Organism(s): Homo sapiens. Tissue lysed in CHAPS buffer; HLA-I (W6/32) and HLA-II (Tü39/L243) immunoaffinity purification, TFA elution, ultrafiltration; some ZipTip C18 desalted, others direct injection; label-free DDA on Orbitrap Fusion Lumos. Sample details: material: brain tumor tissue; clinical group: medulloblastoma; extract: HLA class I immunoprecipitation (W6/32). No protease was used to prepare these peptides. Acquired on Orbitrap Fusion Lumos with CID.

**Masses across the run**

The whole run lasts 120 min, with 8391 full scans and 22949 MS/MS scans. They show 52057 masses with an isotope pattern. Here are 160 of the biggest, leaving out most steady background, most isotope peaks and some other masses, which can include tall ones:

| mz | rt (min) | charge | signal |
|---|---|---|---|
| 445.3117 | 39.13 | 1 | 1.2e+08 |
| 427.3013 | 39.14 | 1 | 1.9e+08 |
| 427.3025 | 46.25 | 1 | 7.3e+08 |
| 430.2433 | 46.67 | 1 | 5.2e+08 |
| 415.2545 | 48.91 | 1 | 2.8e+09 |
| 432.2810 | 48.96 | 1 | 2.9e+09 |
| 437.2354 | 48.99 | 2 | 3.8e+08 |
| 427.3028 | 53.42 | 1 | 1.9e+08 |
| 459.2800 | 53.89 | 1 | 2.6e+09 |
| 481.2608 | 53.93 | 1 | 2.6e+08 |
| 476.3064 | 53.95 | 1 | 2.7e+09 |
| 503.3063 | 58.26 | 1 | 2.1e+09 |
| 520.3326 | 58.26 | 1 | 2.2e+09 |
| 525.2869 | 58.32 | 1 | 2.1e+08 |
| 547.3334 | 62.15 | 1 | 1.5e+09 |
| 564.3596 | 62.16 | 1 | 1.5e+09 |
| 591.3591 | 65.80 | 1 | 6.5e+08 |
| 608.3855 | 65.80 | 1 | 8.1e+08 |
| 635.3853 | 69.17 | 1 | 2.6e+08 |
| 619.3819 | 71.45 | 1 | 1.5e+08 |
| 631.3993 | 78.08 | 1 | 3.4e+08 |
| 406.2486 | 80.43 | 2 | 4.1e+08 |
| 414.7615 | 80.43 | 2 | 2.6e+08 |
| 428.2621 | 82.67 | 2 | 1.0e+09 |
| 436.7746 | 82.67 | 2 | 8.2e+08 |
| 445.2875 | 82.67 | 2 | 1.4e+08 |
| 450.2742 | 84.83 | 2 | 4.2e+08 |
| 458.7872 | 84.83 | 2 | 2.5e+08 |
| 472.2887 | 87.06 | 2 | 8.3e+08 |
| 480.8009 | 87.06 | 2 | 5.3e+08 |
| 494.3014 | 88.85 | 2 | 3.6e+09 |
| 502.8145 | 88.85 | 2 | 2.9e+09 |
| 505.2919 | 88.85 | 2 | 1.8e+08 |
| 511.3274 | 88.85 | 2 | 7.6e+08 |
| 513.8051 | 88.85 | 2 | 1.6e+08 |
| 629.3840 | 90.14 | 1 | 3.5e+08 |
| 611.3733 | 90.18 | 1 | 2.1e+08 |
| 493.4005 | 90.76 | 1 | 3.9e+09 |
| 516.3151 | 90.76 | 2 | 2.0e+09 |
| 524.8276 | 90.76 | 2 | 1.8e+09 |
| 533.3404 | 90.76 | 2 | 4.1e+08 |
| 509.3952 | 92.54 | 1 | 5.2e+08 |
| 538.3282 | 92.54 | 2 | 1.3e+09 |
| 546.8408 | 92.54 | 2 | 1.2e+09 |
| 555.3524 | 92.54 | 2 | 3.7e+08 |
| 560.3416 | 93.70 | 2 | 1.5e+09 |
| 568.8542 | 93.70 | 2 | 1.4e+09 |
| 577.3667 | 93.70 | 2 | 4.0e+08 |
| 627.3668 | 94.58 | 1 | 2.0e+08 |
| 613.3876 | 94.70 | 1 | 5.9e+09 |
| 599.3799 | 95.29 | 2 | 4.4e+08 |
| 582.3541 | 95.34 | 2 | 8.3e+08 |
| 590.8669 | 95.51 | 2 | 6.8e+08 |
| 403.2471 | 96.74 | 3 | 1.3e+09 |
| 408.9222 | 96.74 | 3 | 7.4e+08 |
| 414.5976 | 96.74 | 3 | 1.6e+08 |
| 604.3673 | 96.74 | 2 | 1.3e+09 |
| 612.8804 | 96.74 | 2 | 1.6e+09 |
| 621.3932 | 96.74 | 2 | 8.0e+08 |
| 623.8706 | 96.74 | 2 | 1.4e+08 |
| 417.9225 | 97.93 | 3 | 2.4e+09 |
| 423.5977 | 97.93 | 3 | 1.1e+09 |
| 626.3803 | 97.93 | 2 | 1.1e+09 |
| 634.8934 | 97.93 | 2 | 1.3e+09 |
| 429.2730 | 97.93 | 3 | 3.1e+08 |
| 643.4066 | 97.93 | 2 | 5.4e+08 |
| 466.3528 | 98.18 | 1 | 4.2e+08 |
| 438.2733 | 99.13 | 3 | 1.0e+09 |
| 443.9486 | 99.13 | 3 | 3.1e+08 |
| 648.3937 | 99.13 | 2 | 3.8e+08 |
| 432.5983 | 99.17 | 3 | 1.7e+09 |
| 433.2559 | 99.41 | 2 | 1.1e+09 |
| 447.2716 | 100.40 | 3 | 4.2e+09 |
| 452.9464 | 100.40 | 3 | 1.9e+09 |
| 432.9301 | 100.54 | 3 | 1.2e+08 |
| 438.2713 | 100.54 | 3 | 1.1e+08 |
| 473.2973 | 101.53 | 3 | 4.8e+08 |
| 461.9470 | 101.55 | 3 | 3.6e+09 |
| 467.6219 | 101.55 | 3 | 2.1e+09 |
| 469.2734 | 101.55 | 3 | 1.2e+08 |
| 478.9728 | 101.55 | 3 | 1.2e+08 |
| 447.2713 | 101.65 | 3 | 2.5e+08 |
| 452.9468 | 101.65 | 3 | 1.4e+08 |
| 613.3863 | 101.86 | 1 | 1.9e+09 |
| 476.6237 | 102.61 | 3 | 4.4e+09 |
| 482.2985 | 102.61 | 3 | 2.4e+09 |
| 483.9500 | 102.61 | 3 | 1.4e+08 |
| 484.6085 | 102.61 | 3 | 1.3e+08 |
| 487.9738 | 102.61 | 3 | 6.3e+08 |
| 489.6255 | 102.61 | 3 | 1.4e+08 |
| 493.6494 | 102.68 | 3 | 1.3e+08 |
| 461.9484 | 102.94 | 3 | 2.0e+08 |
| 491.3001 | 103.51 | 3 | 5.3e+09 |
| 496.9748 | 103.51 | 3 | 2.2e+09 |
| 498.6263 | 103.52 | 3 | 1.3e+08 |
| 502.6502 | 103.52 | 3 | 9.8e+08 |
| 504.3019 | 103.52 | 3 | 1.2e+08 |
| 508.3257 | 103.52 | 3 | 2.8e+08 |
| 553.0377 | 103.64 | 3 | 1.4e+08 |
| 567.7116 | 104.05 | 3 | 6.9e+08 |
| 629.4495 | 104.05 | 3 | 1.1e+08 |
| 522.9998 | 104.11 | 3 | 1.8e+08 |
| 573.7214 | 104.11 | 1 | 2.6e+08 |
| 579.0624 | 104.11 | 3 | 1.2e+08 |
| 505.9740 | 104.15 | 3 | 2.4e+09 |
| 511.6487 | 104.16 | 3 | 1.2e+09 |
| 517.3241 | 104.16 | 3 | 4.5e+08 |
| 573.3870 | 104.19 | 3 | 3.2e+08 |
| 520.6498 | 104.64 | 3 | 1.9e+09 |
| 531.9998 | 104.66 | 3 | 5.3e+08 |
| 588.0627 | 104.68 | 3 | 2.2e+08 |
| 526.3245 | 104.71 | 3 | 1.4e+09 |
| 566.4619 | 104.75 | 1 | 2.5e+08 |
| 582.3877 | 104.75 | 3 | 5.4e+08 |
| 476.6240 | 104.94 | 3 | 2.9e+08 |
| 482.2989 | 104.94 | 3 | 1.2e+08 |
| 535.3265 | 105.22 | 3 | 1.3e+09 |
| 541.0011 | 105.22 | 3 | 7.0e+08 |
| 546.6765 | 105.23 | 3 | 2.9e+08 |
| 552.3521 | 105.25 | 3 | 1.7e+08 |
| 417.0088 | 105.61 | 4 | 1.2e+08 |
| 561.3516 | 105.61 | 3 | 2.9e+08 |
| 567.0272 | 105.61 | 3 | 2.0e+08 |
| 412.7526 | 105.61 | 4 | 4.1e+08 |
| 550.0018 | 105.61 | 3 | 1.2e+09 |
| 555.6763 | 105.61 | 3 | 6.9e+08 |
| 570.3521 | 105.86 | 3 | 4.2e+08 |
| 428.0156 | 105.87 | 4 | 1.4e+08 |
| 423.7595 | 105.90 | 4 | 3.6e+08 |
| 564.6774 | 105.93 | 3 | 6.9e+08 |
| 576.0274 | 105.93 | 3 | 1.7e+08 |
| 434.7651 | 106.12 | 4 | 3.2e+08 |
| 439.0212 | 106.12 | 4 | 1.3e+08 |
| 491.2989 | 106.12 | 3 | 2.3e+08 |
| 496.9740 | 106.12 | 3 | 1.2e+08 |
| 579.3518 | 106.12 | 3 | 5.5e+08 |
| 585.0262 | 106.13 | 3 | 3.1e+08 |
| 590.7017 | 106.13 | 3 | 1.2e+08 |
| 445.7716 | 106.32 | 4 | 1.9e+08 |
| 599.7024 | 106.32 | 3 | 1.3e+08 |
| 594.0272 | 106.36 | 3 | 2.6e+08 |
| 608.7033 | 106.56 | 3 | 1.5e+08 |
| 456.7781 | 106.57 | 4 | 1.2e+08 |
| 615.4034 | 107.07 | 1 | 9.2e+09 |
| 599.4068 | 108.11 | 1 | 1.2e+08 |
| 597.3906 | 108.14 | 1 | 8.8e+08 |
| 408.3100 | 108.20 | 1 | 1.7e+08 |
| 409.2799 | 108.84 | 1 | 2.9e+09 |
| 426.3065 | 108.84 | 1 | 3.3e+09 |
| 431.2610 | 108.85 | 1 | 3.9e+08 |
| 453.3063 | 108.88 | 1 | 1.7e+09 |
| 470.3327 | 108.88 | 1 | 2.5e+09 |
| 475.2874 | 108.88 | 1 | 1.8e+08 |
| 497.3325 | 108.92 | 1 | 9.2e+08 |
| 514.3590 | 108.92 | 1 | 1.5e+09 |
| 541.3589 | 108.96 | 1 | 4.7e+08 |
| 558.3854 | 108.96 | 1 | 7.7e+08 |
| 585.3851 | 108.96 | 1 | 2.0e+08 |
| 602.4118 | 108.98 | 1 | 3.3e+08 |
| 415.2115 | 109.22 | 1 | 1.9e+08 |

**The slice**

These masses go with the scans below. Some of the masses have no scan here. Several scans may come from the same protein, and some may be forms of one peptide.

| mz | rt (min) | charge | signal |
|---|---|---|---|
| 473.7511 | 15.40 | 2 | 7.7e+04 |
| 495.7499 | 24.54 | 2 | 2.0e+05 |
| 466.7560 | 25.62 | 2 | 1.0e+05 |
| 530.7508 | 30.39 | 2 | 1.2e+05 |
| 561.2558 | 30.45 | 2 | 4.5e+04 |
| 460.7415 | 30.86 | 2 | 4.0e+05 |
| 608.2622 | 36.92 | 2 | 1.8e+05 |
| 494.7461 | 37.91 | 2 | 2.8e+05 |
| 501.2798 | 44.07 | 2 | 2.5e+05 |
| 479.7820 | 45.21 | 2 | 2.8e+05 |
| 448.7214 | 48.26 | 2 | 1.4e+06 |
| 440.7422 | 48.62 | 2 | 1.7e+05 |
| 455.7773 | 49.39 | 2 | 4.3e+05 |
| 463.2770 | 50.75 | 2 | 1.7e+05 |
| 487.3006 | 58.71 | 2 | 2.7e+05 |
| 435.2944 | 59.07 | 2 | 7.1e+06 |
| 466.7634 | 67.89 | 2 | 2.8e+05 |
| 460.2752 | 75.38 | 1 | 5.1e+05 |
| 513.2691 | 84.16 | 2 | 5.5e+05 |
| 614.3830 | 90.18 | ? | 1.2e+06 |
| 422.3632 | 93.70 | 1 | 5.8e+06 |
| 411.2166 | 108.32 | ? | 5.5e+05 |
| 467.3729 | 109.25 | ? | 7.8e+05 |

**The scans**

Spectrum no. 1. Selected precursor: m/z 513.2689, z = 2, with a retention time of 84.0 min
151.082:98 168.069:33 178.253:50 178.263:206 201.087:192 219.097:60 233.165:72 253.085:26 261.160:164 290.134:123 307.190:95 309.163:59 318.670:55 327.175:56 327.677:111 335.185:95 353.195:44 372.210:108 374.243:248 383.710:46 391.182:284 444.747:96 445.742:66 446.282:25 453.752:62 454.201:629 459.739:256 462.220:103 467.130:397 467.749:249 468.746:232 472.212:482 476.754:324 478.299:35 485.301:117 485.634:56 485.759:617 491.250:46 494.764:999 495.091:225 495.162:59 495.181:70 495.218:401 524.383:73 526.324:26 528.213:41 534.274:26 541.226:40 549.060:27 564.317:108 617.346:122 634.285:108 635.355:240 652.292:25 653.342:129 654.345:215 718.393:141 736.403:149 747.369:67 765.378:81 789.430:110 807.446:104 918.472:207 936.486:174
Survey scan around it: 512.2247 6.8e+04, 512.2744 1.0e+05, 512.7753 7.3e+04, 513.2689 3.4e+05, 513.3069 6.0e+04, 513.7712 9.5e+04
Identified fragments: 219.097: y2; 652.292: y6; 765.378: y7; 261.160: b2; 374.243: b3; 807.446: b7; 936.486: b8; 201.087: y2-H2O; 634.285: y6-H2O; 747.369: y7-H2O; 789.430: b7-H2O; 918.472: b8-H2O; 233.165: a2
Candidates, best first:
  FLLGNVYEA (95%)
From: Protein AAR2 homolog (AAR2, Q9Y312)

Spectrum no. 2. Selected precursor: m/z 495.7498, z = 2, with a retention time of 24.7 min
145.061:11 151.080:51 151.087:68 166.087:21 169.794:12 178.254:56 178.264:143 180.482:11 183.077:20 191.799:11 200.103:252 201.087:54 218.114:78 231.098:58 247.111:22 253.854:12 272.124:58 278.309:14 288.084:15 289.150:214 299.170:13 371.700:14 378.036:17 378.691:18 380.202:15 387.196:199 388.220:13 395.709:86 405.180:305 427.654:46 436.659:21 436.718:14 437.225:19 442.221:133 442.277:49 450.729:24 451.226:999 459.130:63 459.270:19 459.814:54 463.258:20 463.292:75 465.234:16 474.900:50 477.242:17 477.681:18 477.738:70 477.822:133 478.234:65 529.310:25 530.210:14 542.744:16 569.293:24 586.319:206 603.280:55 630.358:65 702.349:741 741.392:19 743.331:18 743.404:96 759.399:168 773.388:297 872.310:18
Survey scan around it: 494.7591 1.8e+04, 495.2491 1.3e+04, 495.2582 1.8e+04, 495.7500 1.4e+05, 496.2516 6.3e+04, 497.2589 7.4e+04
Identified fragments: 218.114: y2; 289.150: y3; 388.220: y4; 586.319: y6; 405.180: b3; 603.280: b5; 702.349: b6; 773.388: b7; 387.196: b7^2; 451.226: b8^2; 200.103: y2-H2O; 201.087: y2-NH3; 272.124: y3-NH3; 569.293: y6-NH3; 442.221: b8-H2O^2; 299.170: VAQ internal
Candidates, best first:
  KEM[Oxidation]PTVAQA (99%)
From: Ras-like protein family member 12 (RASL12, Q9NYN1)

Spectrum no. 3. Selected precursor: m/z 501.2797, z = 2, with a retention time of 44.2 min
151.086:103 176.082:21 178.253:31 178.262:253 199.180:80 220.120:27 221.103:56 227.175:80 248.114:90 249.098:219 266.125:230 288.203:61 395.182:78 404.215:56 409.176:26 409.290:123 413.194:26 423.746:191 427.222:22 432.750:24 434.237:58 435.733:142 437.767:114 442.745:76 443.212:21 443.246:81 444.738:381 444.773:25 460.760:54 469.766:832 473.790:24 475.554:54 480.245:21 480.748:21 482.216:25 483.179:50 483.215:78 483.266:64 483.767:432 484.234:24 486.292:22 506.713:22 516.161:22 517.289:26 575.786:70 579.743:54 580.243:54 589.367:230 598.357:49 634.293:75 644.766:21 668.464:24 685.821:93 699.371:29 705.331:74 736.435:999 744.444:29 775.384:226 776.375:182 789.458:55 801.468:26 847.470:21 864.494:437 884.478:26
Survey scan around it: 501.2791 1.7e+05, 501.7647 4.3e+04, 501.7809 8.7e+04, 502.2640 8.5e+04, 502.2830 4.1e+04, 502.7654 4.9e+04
Identified fragments: 288.203: y2; 589.367: y5; 736.435: y6; 864.494: y7; 432.750: y7^2; 266.125: b2; 413.194: b3; 435.733: b7^2; 847.470: y7-NH3; 423.746: y7-H2O^2; 248.114: b2-H2O; 249.098: b2-NH3; 395.182: b3-H2O; 482.216: b4-H2O; 427.222: b7-NH3^2
Candidates, best first:
  HQFSTLRI (99%)
From: A-kinase anchor protein 17A (AKAP17A, Q02040)

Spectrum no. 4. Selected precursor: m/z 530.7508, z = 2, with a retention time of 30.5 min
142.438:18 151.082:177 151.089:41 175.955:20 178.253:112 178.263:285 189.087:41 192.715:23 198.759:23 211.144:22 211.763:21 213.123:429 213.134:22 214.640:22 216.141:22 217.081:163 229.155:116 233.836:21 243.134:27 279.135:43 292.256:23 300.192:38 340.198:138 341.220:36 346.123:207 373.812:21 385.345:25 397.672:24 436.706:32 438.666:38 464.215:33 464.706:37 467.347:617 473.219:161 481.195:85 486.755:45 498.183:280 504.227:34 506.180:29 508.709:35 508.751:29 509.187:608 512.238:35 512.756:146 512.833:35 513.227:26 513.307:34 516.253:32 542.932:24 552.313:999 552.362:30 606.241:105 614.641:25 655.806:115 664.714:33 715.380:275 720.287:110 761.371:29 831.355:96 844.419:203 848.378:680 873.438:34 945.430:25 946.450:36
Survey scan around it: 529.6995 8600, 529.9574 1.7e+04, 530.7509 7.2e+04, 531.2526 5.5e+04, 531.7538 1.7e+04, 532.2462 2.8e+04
Identified fragments: 213.123: y2; 341.220: y3; 552.313: y5; 715.380: y6; 844.419: y7; 217.081: b2; 346.123: b3; 509.187: b4; 606.241: b5; 720.287: b6; 848.378: b7; 945.430: b8; 473.219: b8^2; 831.355: b7-NH3; 464.215: b8-H2O^2; 464.706: b8-NH3^2; 189.087: a2; 481.195: a4; 340.198: PNK internal
Candidates, best first:
  SEEYPNKPP (99%)
From: Ubiquitin-conjugating enzyme E2 B (UBE2B, P63146)

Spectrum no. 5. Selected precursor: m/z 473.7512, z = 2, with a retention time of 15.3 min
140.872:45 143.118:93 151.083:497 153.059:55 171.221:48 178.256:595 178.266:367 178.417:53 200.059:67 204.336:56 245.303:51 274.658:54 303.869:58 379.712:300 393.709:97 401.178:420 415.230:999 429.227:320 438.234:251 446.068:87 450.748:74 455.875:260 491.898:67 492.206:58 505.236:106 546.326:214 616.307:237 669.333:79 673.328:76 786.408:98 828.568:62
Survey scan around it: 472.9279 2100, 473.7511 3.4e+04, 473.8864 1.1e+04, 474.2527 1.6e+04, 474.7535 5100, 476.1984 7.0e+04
Identified fragments: 546.326: y6; 401.178: b3; 616.307: b5; 673.328: b6; 786.408: b7; 393.709: b7^2; 429.227: b8^2
Candidates, best first:
  REDSKGLAA (99%)
From: Smoothelin (SMTN, P53814)

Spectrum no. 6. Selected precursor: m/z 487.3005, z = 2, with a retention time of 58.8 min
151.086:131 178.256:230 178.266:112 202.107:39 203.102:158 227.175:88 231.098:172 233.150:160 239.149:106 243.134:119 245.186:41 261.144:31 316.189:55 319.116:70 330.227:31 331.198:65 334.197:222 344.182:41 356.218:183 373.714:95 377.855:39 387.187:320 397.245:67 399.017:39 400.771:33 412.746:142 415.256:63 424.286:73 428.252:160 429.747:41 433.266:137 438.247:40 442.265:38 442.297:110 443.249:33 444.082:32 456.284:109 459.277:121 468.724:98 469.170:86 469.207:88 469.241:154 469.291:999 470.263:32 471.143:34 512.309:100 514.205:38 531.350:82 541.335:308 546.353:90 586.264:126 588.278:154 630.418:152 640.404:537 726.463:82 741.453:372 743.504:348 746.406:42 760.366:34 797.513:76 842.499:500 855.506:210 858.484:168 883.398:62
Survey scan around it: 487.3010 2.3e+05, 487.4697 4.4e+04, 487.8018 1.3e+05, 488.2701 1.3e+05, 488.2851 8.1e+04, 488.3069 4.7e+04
Identified fragments: 233.150: y2; 334.197: y3; 433.266: y4; 546.353: y5; 428.252: b4; 541.335: b5; 640.404: b6; 741.453: b7; 842.499: b8; 316.189: y3-H2O; 415.256: y4-H2O; 412.746: b8-H2O^2; 443.249: EIVT internal
Candidates, best first:
  KLGEIVTTI (99%)
From: ADP-ribosylation factor 1 (ARF1, P84077) (or a close relative)

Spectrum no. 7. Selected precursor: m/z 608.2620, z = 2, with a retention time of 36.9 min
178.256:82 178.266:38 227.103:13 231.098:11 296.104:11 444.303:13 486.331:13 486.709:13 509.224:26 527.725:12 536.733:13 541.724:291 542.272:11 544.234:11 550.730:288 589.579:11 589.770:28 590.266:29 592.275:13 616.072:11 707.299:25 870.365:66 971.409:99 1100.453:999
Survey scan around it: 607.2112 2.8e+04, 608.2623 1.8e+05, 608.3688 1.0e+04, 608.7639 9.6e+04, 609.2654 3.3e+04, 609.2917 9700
Identified fragments: 509.224: y4; 544.234: b4; 707.299: b5; 870.365: b6; 971.409: b7; 1100.453: b8; 550.730: b8^2; 227.103: y2-H2O; 541.724: b8-H2O^2; 231.098: TE internal
Candidates, best first:
  REEEYYTEP (99%)
From: Thioredoxin domain-containing protein 15 (TXNDC15, Q96J42)

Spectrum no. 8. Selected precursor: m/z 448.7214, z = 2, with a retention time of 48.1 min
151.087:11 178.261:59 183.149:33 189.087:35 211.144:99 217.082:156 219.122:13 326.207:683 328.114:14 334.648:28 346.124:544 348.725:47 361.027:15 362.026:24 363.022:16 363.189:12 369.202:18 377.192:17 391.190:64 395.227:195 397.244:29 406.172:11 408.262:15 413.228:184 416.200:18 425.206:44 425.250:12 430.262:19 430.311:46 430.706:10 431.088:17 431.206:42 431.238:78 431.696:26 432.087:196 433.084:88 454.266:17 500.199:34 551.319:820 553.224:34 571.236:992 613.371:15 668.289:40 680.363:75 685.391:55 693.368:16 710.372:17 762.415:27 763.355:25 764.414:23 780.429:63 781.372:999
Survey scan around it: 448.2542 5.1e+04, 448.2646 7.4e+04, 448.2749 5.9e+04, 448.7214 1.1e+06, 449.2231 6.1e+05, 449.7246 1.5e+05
Identified fragments: 326.207: y3; 397.244: y4; 454.266: y5; 551.319: y6; 680.363: y7; 217.082: b2; 346.124: b3; 500.199: b5; 571.236: b6; 668.289: b7; 781.372: b8; 211.144: y2-H2O; 328.114: b3-H2O; 553.224: b6-H2O; 763.355: b8-H2O; 189.087: a2
Candidates, best first:
  SEEPGAPLP (99%)
From: Smoothelin (SMTN, P53814)

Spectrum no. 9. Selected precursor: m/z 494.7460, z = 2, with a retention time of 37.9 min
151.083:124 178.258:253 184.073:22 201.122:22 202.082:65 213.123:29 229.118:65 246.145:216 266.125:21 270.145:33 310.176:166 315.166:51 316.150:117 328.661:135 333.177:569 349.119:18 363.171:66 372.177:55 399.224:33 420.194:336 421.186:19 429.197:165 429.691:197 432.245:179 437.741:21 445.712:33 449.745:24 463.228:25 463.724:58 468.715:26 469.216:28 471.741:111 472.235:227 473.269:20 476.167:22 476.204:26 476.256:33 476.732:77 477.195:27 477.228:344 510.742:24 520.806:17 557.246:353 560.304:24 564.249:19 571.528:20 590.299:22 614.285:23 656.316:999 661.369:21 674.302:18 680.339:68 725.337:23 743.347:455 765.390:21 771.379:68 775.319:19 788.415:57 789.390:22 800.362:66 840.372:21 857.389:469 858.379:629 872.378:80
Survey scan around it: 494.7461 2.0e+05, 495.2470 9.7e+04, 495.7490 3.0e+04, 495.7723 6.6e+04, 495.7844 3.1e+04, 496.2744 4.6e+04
Identified fragments: 246.145: y2; 333.177: y3; 432.245: y4; 560.304: y5; 266.125: b2; 557.246: b4; 656.316: b5; 328.661: b5^2; 743.347: b6; 372.177: b6^2; 857.389: b7; 229.118: y2-NH3; 315.166: y3-H2O; 316.150: y3-NH3; 725.337: b6-H2O; 363.171: b6-H2O^2; 420.194: b7-H2O^2; 184.073: SN-H2O internal; 202.082: SN internal
Candidates, best first:
  HQYQVSNL (99%)
From: Integrin alpha-M (ITGAM, P11215)

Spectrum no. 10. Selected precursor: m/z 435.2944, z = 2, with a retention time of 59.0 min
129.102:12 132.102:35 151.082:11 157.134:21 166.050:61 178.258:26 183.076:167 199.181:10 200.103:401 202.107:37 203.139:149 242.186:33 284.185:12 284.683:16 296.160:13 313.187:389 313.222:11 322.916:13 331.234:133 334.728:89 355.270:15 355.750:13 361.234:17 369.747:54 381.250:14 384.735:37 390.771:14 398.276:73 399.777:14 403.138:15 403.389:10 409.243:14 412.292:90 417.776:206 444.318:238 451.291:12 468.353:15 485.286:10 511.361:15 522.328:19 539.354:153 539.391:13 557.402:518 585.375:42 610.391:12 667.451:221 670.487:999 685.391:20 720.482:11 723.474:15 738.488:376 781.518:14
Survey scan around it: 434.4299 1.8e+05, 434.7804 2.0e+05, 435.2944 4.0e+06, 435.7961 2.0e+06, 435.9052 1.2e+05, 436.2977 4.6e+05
Identified fragments: 132.102: y1; 203.139: y2; 331.234: y3; 444.318: y4; 557.402: y5; 670.487: y6; 399.777: y7^2; 200.103: b2; 313.187: b3; 539.354: b5; 667.451: b6; 738.488: b7; 369.747: b7^2; 313.222: y3-H2O; 781.518: y7-NH3; 183.076: b2-NH3; 296.160: b3-NH3; 409.243: b4-NH3; 522.328: b5-NH3; 720.482: b7-H2O; 361.234: b7-NH3^2; 511.361: a5; 242.186: LK internal; 355.270: ILK internal; 468.353: LILK internal
Candidates, best first:
  AQLILKAI (95%)
  AQILLKAL (5%)
These differ only by I and L, which have the same mass.
From: Core histone macro-H2A.1 (MACROH2A1, O75367) (or a close relative)

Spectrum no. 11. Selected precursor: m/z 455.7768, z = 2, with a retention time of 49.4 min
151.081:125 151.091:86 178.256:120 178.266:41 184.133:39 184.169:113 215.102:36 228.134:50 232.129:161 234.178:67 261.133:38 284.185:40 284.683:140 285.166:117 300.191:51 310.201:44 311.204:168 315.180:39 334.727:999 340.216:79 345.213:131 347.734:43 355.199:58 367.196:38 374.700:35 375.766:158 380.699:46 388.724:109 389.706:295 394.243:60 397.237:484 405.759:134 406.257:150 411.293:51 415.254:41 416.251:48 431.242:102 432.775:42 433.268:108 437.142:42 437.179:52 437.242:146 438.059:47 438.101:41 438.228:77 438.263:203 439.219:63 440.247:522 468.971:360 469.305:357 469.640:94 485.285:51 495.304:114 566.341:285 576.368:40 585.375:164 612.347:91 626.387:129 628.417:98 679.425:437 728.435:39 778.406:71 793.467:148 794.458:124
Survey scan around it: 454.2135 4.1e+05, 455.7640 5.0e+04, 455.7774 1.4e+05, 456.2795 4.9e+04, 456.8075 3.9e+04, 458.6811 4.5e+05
Identified fragments: 232.129: y2; 345.213: y3; 416.251: y4; 626.387: y6; 285.166: b2; 495.304: b4; 566.341: b5; 679.425: b6; 340.216: b6^2; 793.467: b7; 397.237: b7^2; 215.102: y2-NH3; 388.724: b7-NH3^2
Candidates, best first:
  RQPLALNV (60%)
  RQPIALNV (35%)
These differ only by I and L, which have the same mass.
From: Interleukin enhancer-binding factor 2 (ILF2, Q12905) (or a close relative)

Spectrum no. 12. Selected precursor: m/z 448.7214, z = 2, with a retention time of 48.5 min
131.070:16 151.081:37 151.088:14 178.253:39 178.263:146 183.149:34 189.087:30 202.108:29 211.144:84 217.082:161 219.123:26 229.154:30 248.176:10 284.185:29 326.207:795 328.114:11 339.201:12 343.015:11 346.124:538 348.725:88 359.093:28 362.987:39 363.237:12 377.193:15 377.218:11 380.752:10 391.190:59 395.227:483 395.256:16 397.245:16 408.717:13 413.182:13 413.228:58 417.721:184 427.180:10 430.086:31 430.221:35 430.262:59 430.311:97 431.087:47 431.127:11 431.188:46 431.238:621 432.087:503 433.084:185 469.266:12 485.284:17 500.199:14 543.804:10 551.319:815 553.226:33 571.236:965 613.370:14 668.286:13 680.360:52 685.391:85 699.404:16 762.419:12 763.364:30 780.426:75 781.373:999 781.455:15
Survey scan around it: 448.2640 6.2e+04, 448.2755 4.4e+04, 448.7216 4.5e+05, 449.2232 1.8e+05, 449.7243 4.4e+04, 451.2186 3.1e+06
Same precursor as scan 8 and at about the same time. The peaks in common include scan 8's b5, b6, b7, b8, y3, y4, y6 and y7.
Identified fragments: 229.154: y2; 326.207: y3; 397.245: y4; 551.319: y6; 680.360: y7; 217.082: b2; 346.124: b3; 500.199: b5; 571.236: b6; 668.286: b7; 781.373: b8; 211.144: y2-H2O; 328.114: b3-H2O; 553.226: b6-H2O; 763.364: b8-H2O; 189.087: a2; 339.201: GAPL internal
Candidates, best first:
  SEEPGAPLP (99%)
From: Smoothelin (SMTN, P53814)

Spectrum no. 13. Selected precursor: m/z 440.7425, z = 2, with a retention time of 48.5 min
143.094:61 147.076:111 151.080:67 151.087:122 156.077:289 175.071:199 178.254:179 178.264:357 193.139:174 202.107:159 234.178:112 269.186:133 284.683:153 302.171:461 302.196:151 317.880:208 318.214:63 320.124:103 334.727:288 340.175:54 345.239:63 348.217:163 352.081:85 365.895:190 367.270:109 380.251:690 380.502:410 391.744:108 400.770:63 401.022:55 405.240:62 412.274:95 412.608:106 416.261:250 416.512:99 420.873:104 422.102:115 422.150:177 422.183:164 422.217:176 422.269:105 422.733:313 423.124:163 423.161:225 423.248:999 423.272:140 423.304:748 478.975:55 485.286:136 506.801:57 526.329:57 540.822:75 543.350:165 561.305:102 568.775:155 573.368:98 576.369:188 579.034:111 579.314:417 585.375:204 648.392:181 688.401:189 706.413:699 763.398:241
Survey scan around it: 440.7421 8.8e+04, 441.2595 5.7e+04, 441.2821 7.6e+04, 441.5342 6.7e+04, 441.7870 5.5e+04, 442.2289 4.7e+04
Identified fragments: 302.171: y3; 543.350: y5; 706.413: y6; 175.071: b2; 579.314: b5; 763.398: b7; 688.401: y6-H2O; 320.124: b3-H2O; 561.305: b5-H2O; 147.076: a2
Candidates, best first:
  SSYKIPSV (99%)
From: Protein furry homolog-like (FRYL, O94915)

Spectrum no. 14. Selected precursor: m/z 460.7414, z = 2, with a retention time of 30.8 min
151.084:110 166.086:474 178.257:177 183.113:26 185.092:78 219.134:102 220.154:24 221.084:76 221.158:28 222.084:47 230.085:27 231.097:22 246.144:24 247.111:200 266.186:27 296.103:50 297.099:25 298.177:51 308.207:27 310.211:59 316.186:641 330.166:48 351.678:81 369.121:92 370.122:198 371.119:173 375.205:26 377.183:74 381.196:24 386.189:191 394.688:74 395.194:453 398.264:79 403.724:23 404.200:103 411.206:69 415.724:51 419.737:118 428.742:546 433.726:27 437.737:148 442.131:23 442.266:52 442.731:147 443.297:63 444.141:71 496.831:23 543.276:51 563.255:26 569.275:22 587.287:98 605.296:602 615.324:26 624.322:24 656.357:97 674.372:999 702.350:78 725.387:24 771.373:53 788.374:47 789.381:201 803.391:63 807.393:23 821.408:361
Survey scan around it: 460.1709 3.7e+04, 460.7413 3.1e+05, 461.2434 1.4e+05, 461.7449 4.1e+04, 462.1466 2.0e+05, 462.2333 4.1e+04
Identified fragments: 219.134: y2; 316.186: y3; 674.372: y6; 821.408: y7; 411.206: y7^2; 247.111: b2; 375.205: b3; 605.296: b5; 702.350: b6; 351.678: b6^2; 789.381: b7; 395.194: b7^2; 298.177: y3-H2O; 656.357: y6-H2O; 803.391: y7-H2O; 183.113: b2-CH4SO; 587.287: b5-H2O; 725.387: b7-CH4SO; 771.373: b7-H2O; 386.189: b7-H2O^2; 428.742: prec-CH4SO^2; 185.092: PS internal; 231.097: TE internal; 377.183: M[Oxidation]KT internal
Candidates, best first:
  VM[Oxidation]KTEPSI (99%)
From: DnaJ homolog subfamily C member 3 (DNAJC3, Q13217)

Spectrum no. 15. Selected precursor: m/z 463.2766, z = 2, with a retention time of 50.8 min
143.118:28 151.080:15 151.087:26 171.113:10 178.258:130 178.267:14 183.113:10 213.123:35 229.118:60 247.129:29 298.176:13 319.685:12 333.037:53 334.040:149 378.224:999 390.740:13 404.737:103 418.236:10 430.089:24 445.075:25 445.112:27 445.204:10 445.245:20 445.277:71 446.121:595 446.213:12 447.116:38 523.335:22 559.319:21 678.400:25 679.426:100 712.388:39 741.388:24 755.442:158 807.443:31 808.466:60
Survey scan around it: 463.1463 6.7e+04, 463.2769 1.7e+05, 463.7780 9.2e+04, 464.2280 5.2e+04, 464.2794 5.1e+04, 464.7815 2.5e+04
Identified fragments: 247.129: y2; 559.319: y5; 755.442: y7; 378.224: y7^2; 171.113: b2; 523.335: b5; 679.426: b7; 808.466: b8; 404.737: b8^2; 229.118: y2-H2O; 143.118: a2
Candidates, best first:
  GLPVRGVEV (99%)
From: Thioredoxin domain-containing protein 15 (TXNDC15, Q96J42)

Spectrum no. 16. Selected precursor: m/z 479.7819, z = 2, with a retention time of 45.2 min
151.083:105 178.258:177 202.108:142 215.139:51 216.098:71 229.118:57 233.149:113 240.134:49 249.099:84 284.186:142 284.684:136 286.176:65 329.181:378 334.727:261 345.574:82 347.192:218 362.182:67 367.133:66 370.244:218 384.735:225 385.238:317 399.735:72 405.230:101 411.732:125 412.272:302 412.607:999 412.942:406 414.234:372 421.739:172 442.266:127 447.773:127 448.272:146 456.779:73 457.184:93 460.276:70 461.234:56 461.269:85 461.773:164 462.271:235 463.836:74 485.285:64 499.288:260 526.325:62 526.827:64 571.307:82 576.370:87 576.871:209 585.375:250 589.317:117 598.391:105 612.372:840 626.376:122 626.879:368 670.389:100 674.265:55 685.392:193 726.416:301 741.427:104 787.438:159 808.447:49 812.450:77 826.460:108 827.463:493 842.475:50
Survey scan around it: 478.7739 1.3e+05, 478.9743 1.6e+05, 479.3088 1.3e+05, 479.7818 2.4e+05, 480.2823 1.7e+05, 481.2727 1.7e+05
Identified fragments: 233.149: y2; 347.192: y3; 460.276: y4; 589.317: y5; 370.244: b3; 499.288: b4; 612.372: b5; 726.416: b6; 827.463: b7; 414.234: b7^2; 215.139: y2-H2O; 329.181: y3-H2O; 442.266: y4-H2O; 571.307: y5-H2O; 812.450: y7-H2O; 240.134: b2-NH3; 405.230: b7-H2O^2
Candidates, best first:
  KQIEINTI (99%)
From: Glutathione synthetase (GSS, P48637)

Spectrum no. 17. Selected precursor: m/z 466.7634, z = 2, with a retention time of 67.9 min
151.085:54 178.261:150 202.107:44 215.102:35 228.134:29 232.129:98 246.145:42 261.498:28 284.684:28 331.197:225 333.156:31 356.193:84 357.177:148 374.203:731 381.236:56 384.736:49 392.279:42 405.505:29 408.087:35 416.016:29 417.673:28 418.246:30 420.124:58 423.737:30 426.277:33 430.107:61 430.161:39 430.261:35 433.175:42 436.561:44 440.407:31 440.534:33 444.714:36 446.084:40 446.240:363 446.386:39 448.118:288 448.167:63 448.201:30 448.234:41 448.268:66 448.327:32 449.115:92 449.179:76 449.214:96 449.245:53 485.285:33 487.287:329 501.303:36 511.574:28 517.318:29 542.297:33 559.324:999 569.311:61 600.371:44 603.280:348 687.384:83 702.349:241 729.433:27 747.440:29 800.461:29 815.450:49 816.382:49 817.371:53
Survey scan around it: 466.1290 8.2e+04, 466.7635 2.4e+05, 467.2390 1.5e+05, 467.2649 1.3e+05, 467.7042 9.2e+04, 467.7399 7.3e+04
Identified fragments: 246.145: y2; 374.203: y3; 487.287: y4; 600.371: y5; 747.440: y6; 333.156: b3; 446.240: b4; 559.324: b5; 687.384: b6; 228.134: y2-H2O; 356.193: y3-H2O; 357.177: y3-NH3; 542.297: b5-NH3; 418.246: a4
Candidates, best first:
  GQFLIQQV (75%)
  GQFILQNL (25%)
Different peptides fit this precursor.
From: Mannosyl-oligosaccharide glucosidase (MOGS, Q13724), if the peptide is right
Likely also present: GM[Oxidation]LDGLVNV [z=2] - 232.129: y2; 331.197: y3; 433.175: b4; 501.303: y5; 603.280: b6; 702.349: b7

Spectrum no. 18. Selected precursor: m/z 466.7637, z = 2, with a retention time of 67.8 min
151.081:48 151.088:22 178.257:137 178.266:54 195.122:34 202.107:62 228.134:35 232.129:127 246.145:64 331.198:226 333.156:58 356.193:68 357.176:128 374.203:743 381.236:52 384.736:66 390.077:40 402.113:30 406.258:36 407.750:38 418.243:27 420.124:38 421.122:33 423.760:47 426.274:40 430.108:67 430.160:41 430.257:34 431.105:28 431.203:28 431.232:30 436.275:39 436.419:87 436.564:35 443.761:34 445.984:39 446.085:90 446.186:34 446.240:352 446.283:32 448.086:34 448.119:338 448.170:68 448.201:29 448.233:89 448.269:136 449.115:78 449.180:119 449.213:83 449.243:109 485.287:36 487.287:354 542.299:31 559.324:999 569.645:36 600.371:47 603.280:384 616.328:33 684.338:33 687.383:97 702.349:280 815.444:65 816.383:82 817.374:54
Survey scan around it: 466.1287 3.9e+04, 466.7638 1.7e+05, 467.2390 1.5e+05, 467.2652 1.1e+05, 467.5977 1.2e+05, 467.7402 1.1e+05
Identified fragments: 246.145: y2; 374.203: y3; 487.287: y4; 600.371: y5; 333.156: b3; 446.240: b4; 559.324: b5; 687.383: b6; 815.444: b7; 228.134: y2-H2O; 356.193: y3-H2O; 357.176: y3-NH3; 542.299: b5-NH3; 418.243: a4
Candidates, best first:
  GQFLIQQV (90%)
  GQFILQNL (10%)
Different peptides fit this precursor.
From: Mannosyl-oligosaccharide glucosidase (MOGS, Q13724)
Likely also present: GM[Oxidation]LDGLVNV [z=2] - 232.129: y2; 331.198: y3; 603.280: b6; 616.328: y6; 702.349: b7

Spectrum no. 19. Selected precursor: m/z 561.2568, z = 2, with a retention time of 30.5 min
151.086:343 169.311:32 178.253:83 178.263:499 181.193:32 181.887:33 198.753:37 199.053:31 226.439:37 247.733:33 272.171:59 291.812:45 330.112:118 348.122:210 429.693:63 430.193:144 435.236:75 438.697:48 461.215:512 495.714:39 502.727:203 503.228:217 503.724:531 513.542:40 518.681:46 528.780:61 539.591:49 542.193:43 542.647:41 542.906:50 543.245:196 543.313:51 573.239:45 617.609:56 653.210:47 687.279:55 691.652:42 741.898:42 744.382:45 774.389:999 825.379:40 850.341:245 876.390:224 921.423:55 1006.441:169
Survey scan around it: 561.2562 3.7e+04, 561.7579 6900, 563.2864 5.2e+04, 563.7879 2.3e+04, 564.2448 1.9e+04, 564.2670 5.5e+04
Identified fragments: 272.171: y2; 435.236: y3; 774.389: y6; 921.423: y7; 461.215: y7^2; 348.122: b3; 573.239: b5; 687.279: b6; 850.341: b7; 1006.441: b8; 503.724: b8^2; 330.112: b3-H2O; 503.228: PQNY internal
Candidates, best first:
  AEM[Oxidation]PQNYRP (99%)
From: E3 ubiquitin/ISG15 ligase TRIM25 (TRIM25, Q14258)

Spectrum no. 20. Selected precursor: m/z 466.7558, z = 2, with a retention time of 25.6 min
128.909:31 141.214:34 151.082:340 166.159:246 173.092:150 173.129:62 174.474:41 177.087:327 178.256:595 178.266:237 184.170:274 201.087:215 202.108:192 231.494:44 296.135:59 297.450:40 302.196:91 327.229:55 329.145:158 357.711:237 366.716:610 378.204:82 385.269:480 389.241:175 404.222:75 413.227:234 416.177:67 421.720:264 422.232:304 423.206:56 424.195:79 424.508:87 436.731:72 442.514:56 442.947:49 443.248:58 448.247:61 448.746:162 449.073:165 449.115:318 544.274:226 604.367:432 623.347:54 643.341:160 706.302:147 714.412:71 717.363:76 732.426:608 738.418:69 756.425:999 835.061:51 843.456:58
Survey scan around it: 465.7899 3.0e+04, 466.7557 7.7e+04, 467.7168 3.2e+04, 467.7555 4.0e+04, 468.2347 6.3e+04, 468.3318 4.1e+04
Identified fragments: 177.087: y2; 389.241: y4; 604.367: y6; 732.426: y7; 366.716: y7^2; 201.087: b2; 329.145: b3; 416.177: b4; 544.274: b5; 643.341: b6; 756.425: b7; 843.456: b8; 422.232: b8^2; 714.412: y7-H2O; 357.711: y7-H2O^2; 738.418: b7-H2O; 413.227: b8-H2O^2; 173.092: a2
Candidates, best first:
  AEQSKVLSA (99%)
From: E3 ubiquitin-protein ligase TRIM47 (TRIM47, Q96LD4)

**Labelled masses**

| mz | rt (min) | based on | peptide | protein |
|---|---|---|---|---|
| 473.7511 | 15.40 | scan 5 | REDSKGLAA | SMTN |
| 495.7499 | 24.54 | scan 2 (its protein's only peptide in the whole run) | KEM[Oxidation]PTVAQA | RASL12 (rests on one peptide) |
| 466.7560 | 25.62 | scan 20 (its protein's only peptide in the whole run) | AEQSKVLSA | TRIM47 (rests on one peptide) |
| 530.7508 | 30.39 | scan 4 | SEEYPNKPP | UBE2B |
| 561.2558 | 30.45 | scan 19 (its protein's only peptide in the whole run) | AEM[Oxidation]PQNYRP | TRIM25 (rests on one peptide) |
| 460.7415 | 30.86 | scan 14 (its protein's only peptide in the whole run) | VM[Oxidation]KTEPSI | DNAJC3 (rests on one peptide) |
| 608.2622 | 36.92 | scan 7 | REEEYYTEP | TXNDC15 |
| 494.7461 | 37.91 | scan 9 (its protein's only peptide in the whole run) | HQYQVSNL | ITGAM (rests on one peptide) |
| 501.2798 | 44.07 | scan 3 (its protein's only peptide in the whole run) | HQFSTLRI | AKAP17A (rests on one peptide) |
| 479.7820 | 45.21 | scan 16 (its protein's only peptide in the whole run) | KQIEINTI | GSS (rests on one peptide) |
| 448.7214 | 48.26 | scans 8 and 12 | SEEPGAPLP | SMTN |
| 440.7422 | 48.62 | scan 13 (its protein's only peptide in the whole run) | SSYKIPSV | FRYL (rests on one peptide) |
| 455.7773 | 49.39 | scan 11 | RQPLALNV (I or L uncertain) | ILF2 (or a close relative) |
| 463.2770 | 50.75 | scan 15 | GLPVRGVEV | TXNDC15 |
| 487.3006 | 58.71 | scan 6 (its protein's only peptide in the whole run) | KLGEIVTTI | ARF1 (or a close relative) (rests on one peptide) |
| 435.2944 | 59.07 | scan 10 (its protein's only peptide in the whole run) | AQLILKAI | MACROH2A1 (or a close relative) (rests on one peptide) |
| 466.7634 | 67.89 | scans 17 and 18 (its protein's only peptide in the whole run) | GQFLIQQV | MOGS (rests on one peptide) |
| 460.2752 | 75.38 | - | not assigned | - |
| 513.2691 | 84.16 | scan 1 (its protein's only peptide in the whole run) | FLLGNVYEA | AAR2 (rests on one peptide) |
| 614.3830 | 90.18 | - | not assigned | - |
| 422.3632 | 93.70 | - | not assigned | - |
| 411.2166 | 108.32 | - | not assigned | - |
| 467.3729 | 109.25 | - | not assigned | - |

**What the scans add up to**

- Scans 5, 8 and 12: 2 peptides of Smoothelin (SMTN, P53814). These scans cover residues 142-150 and 437-445 of its 917 residues.
- Scans 7 and 15: 2 peptides of Thioredoxin domain-containing protein 15 (TXNDC15, Q96J42). These scans cover residues 27-35 and 143-151 of its 360 residues.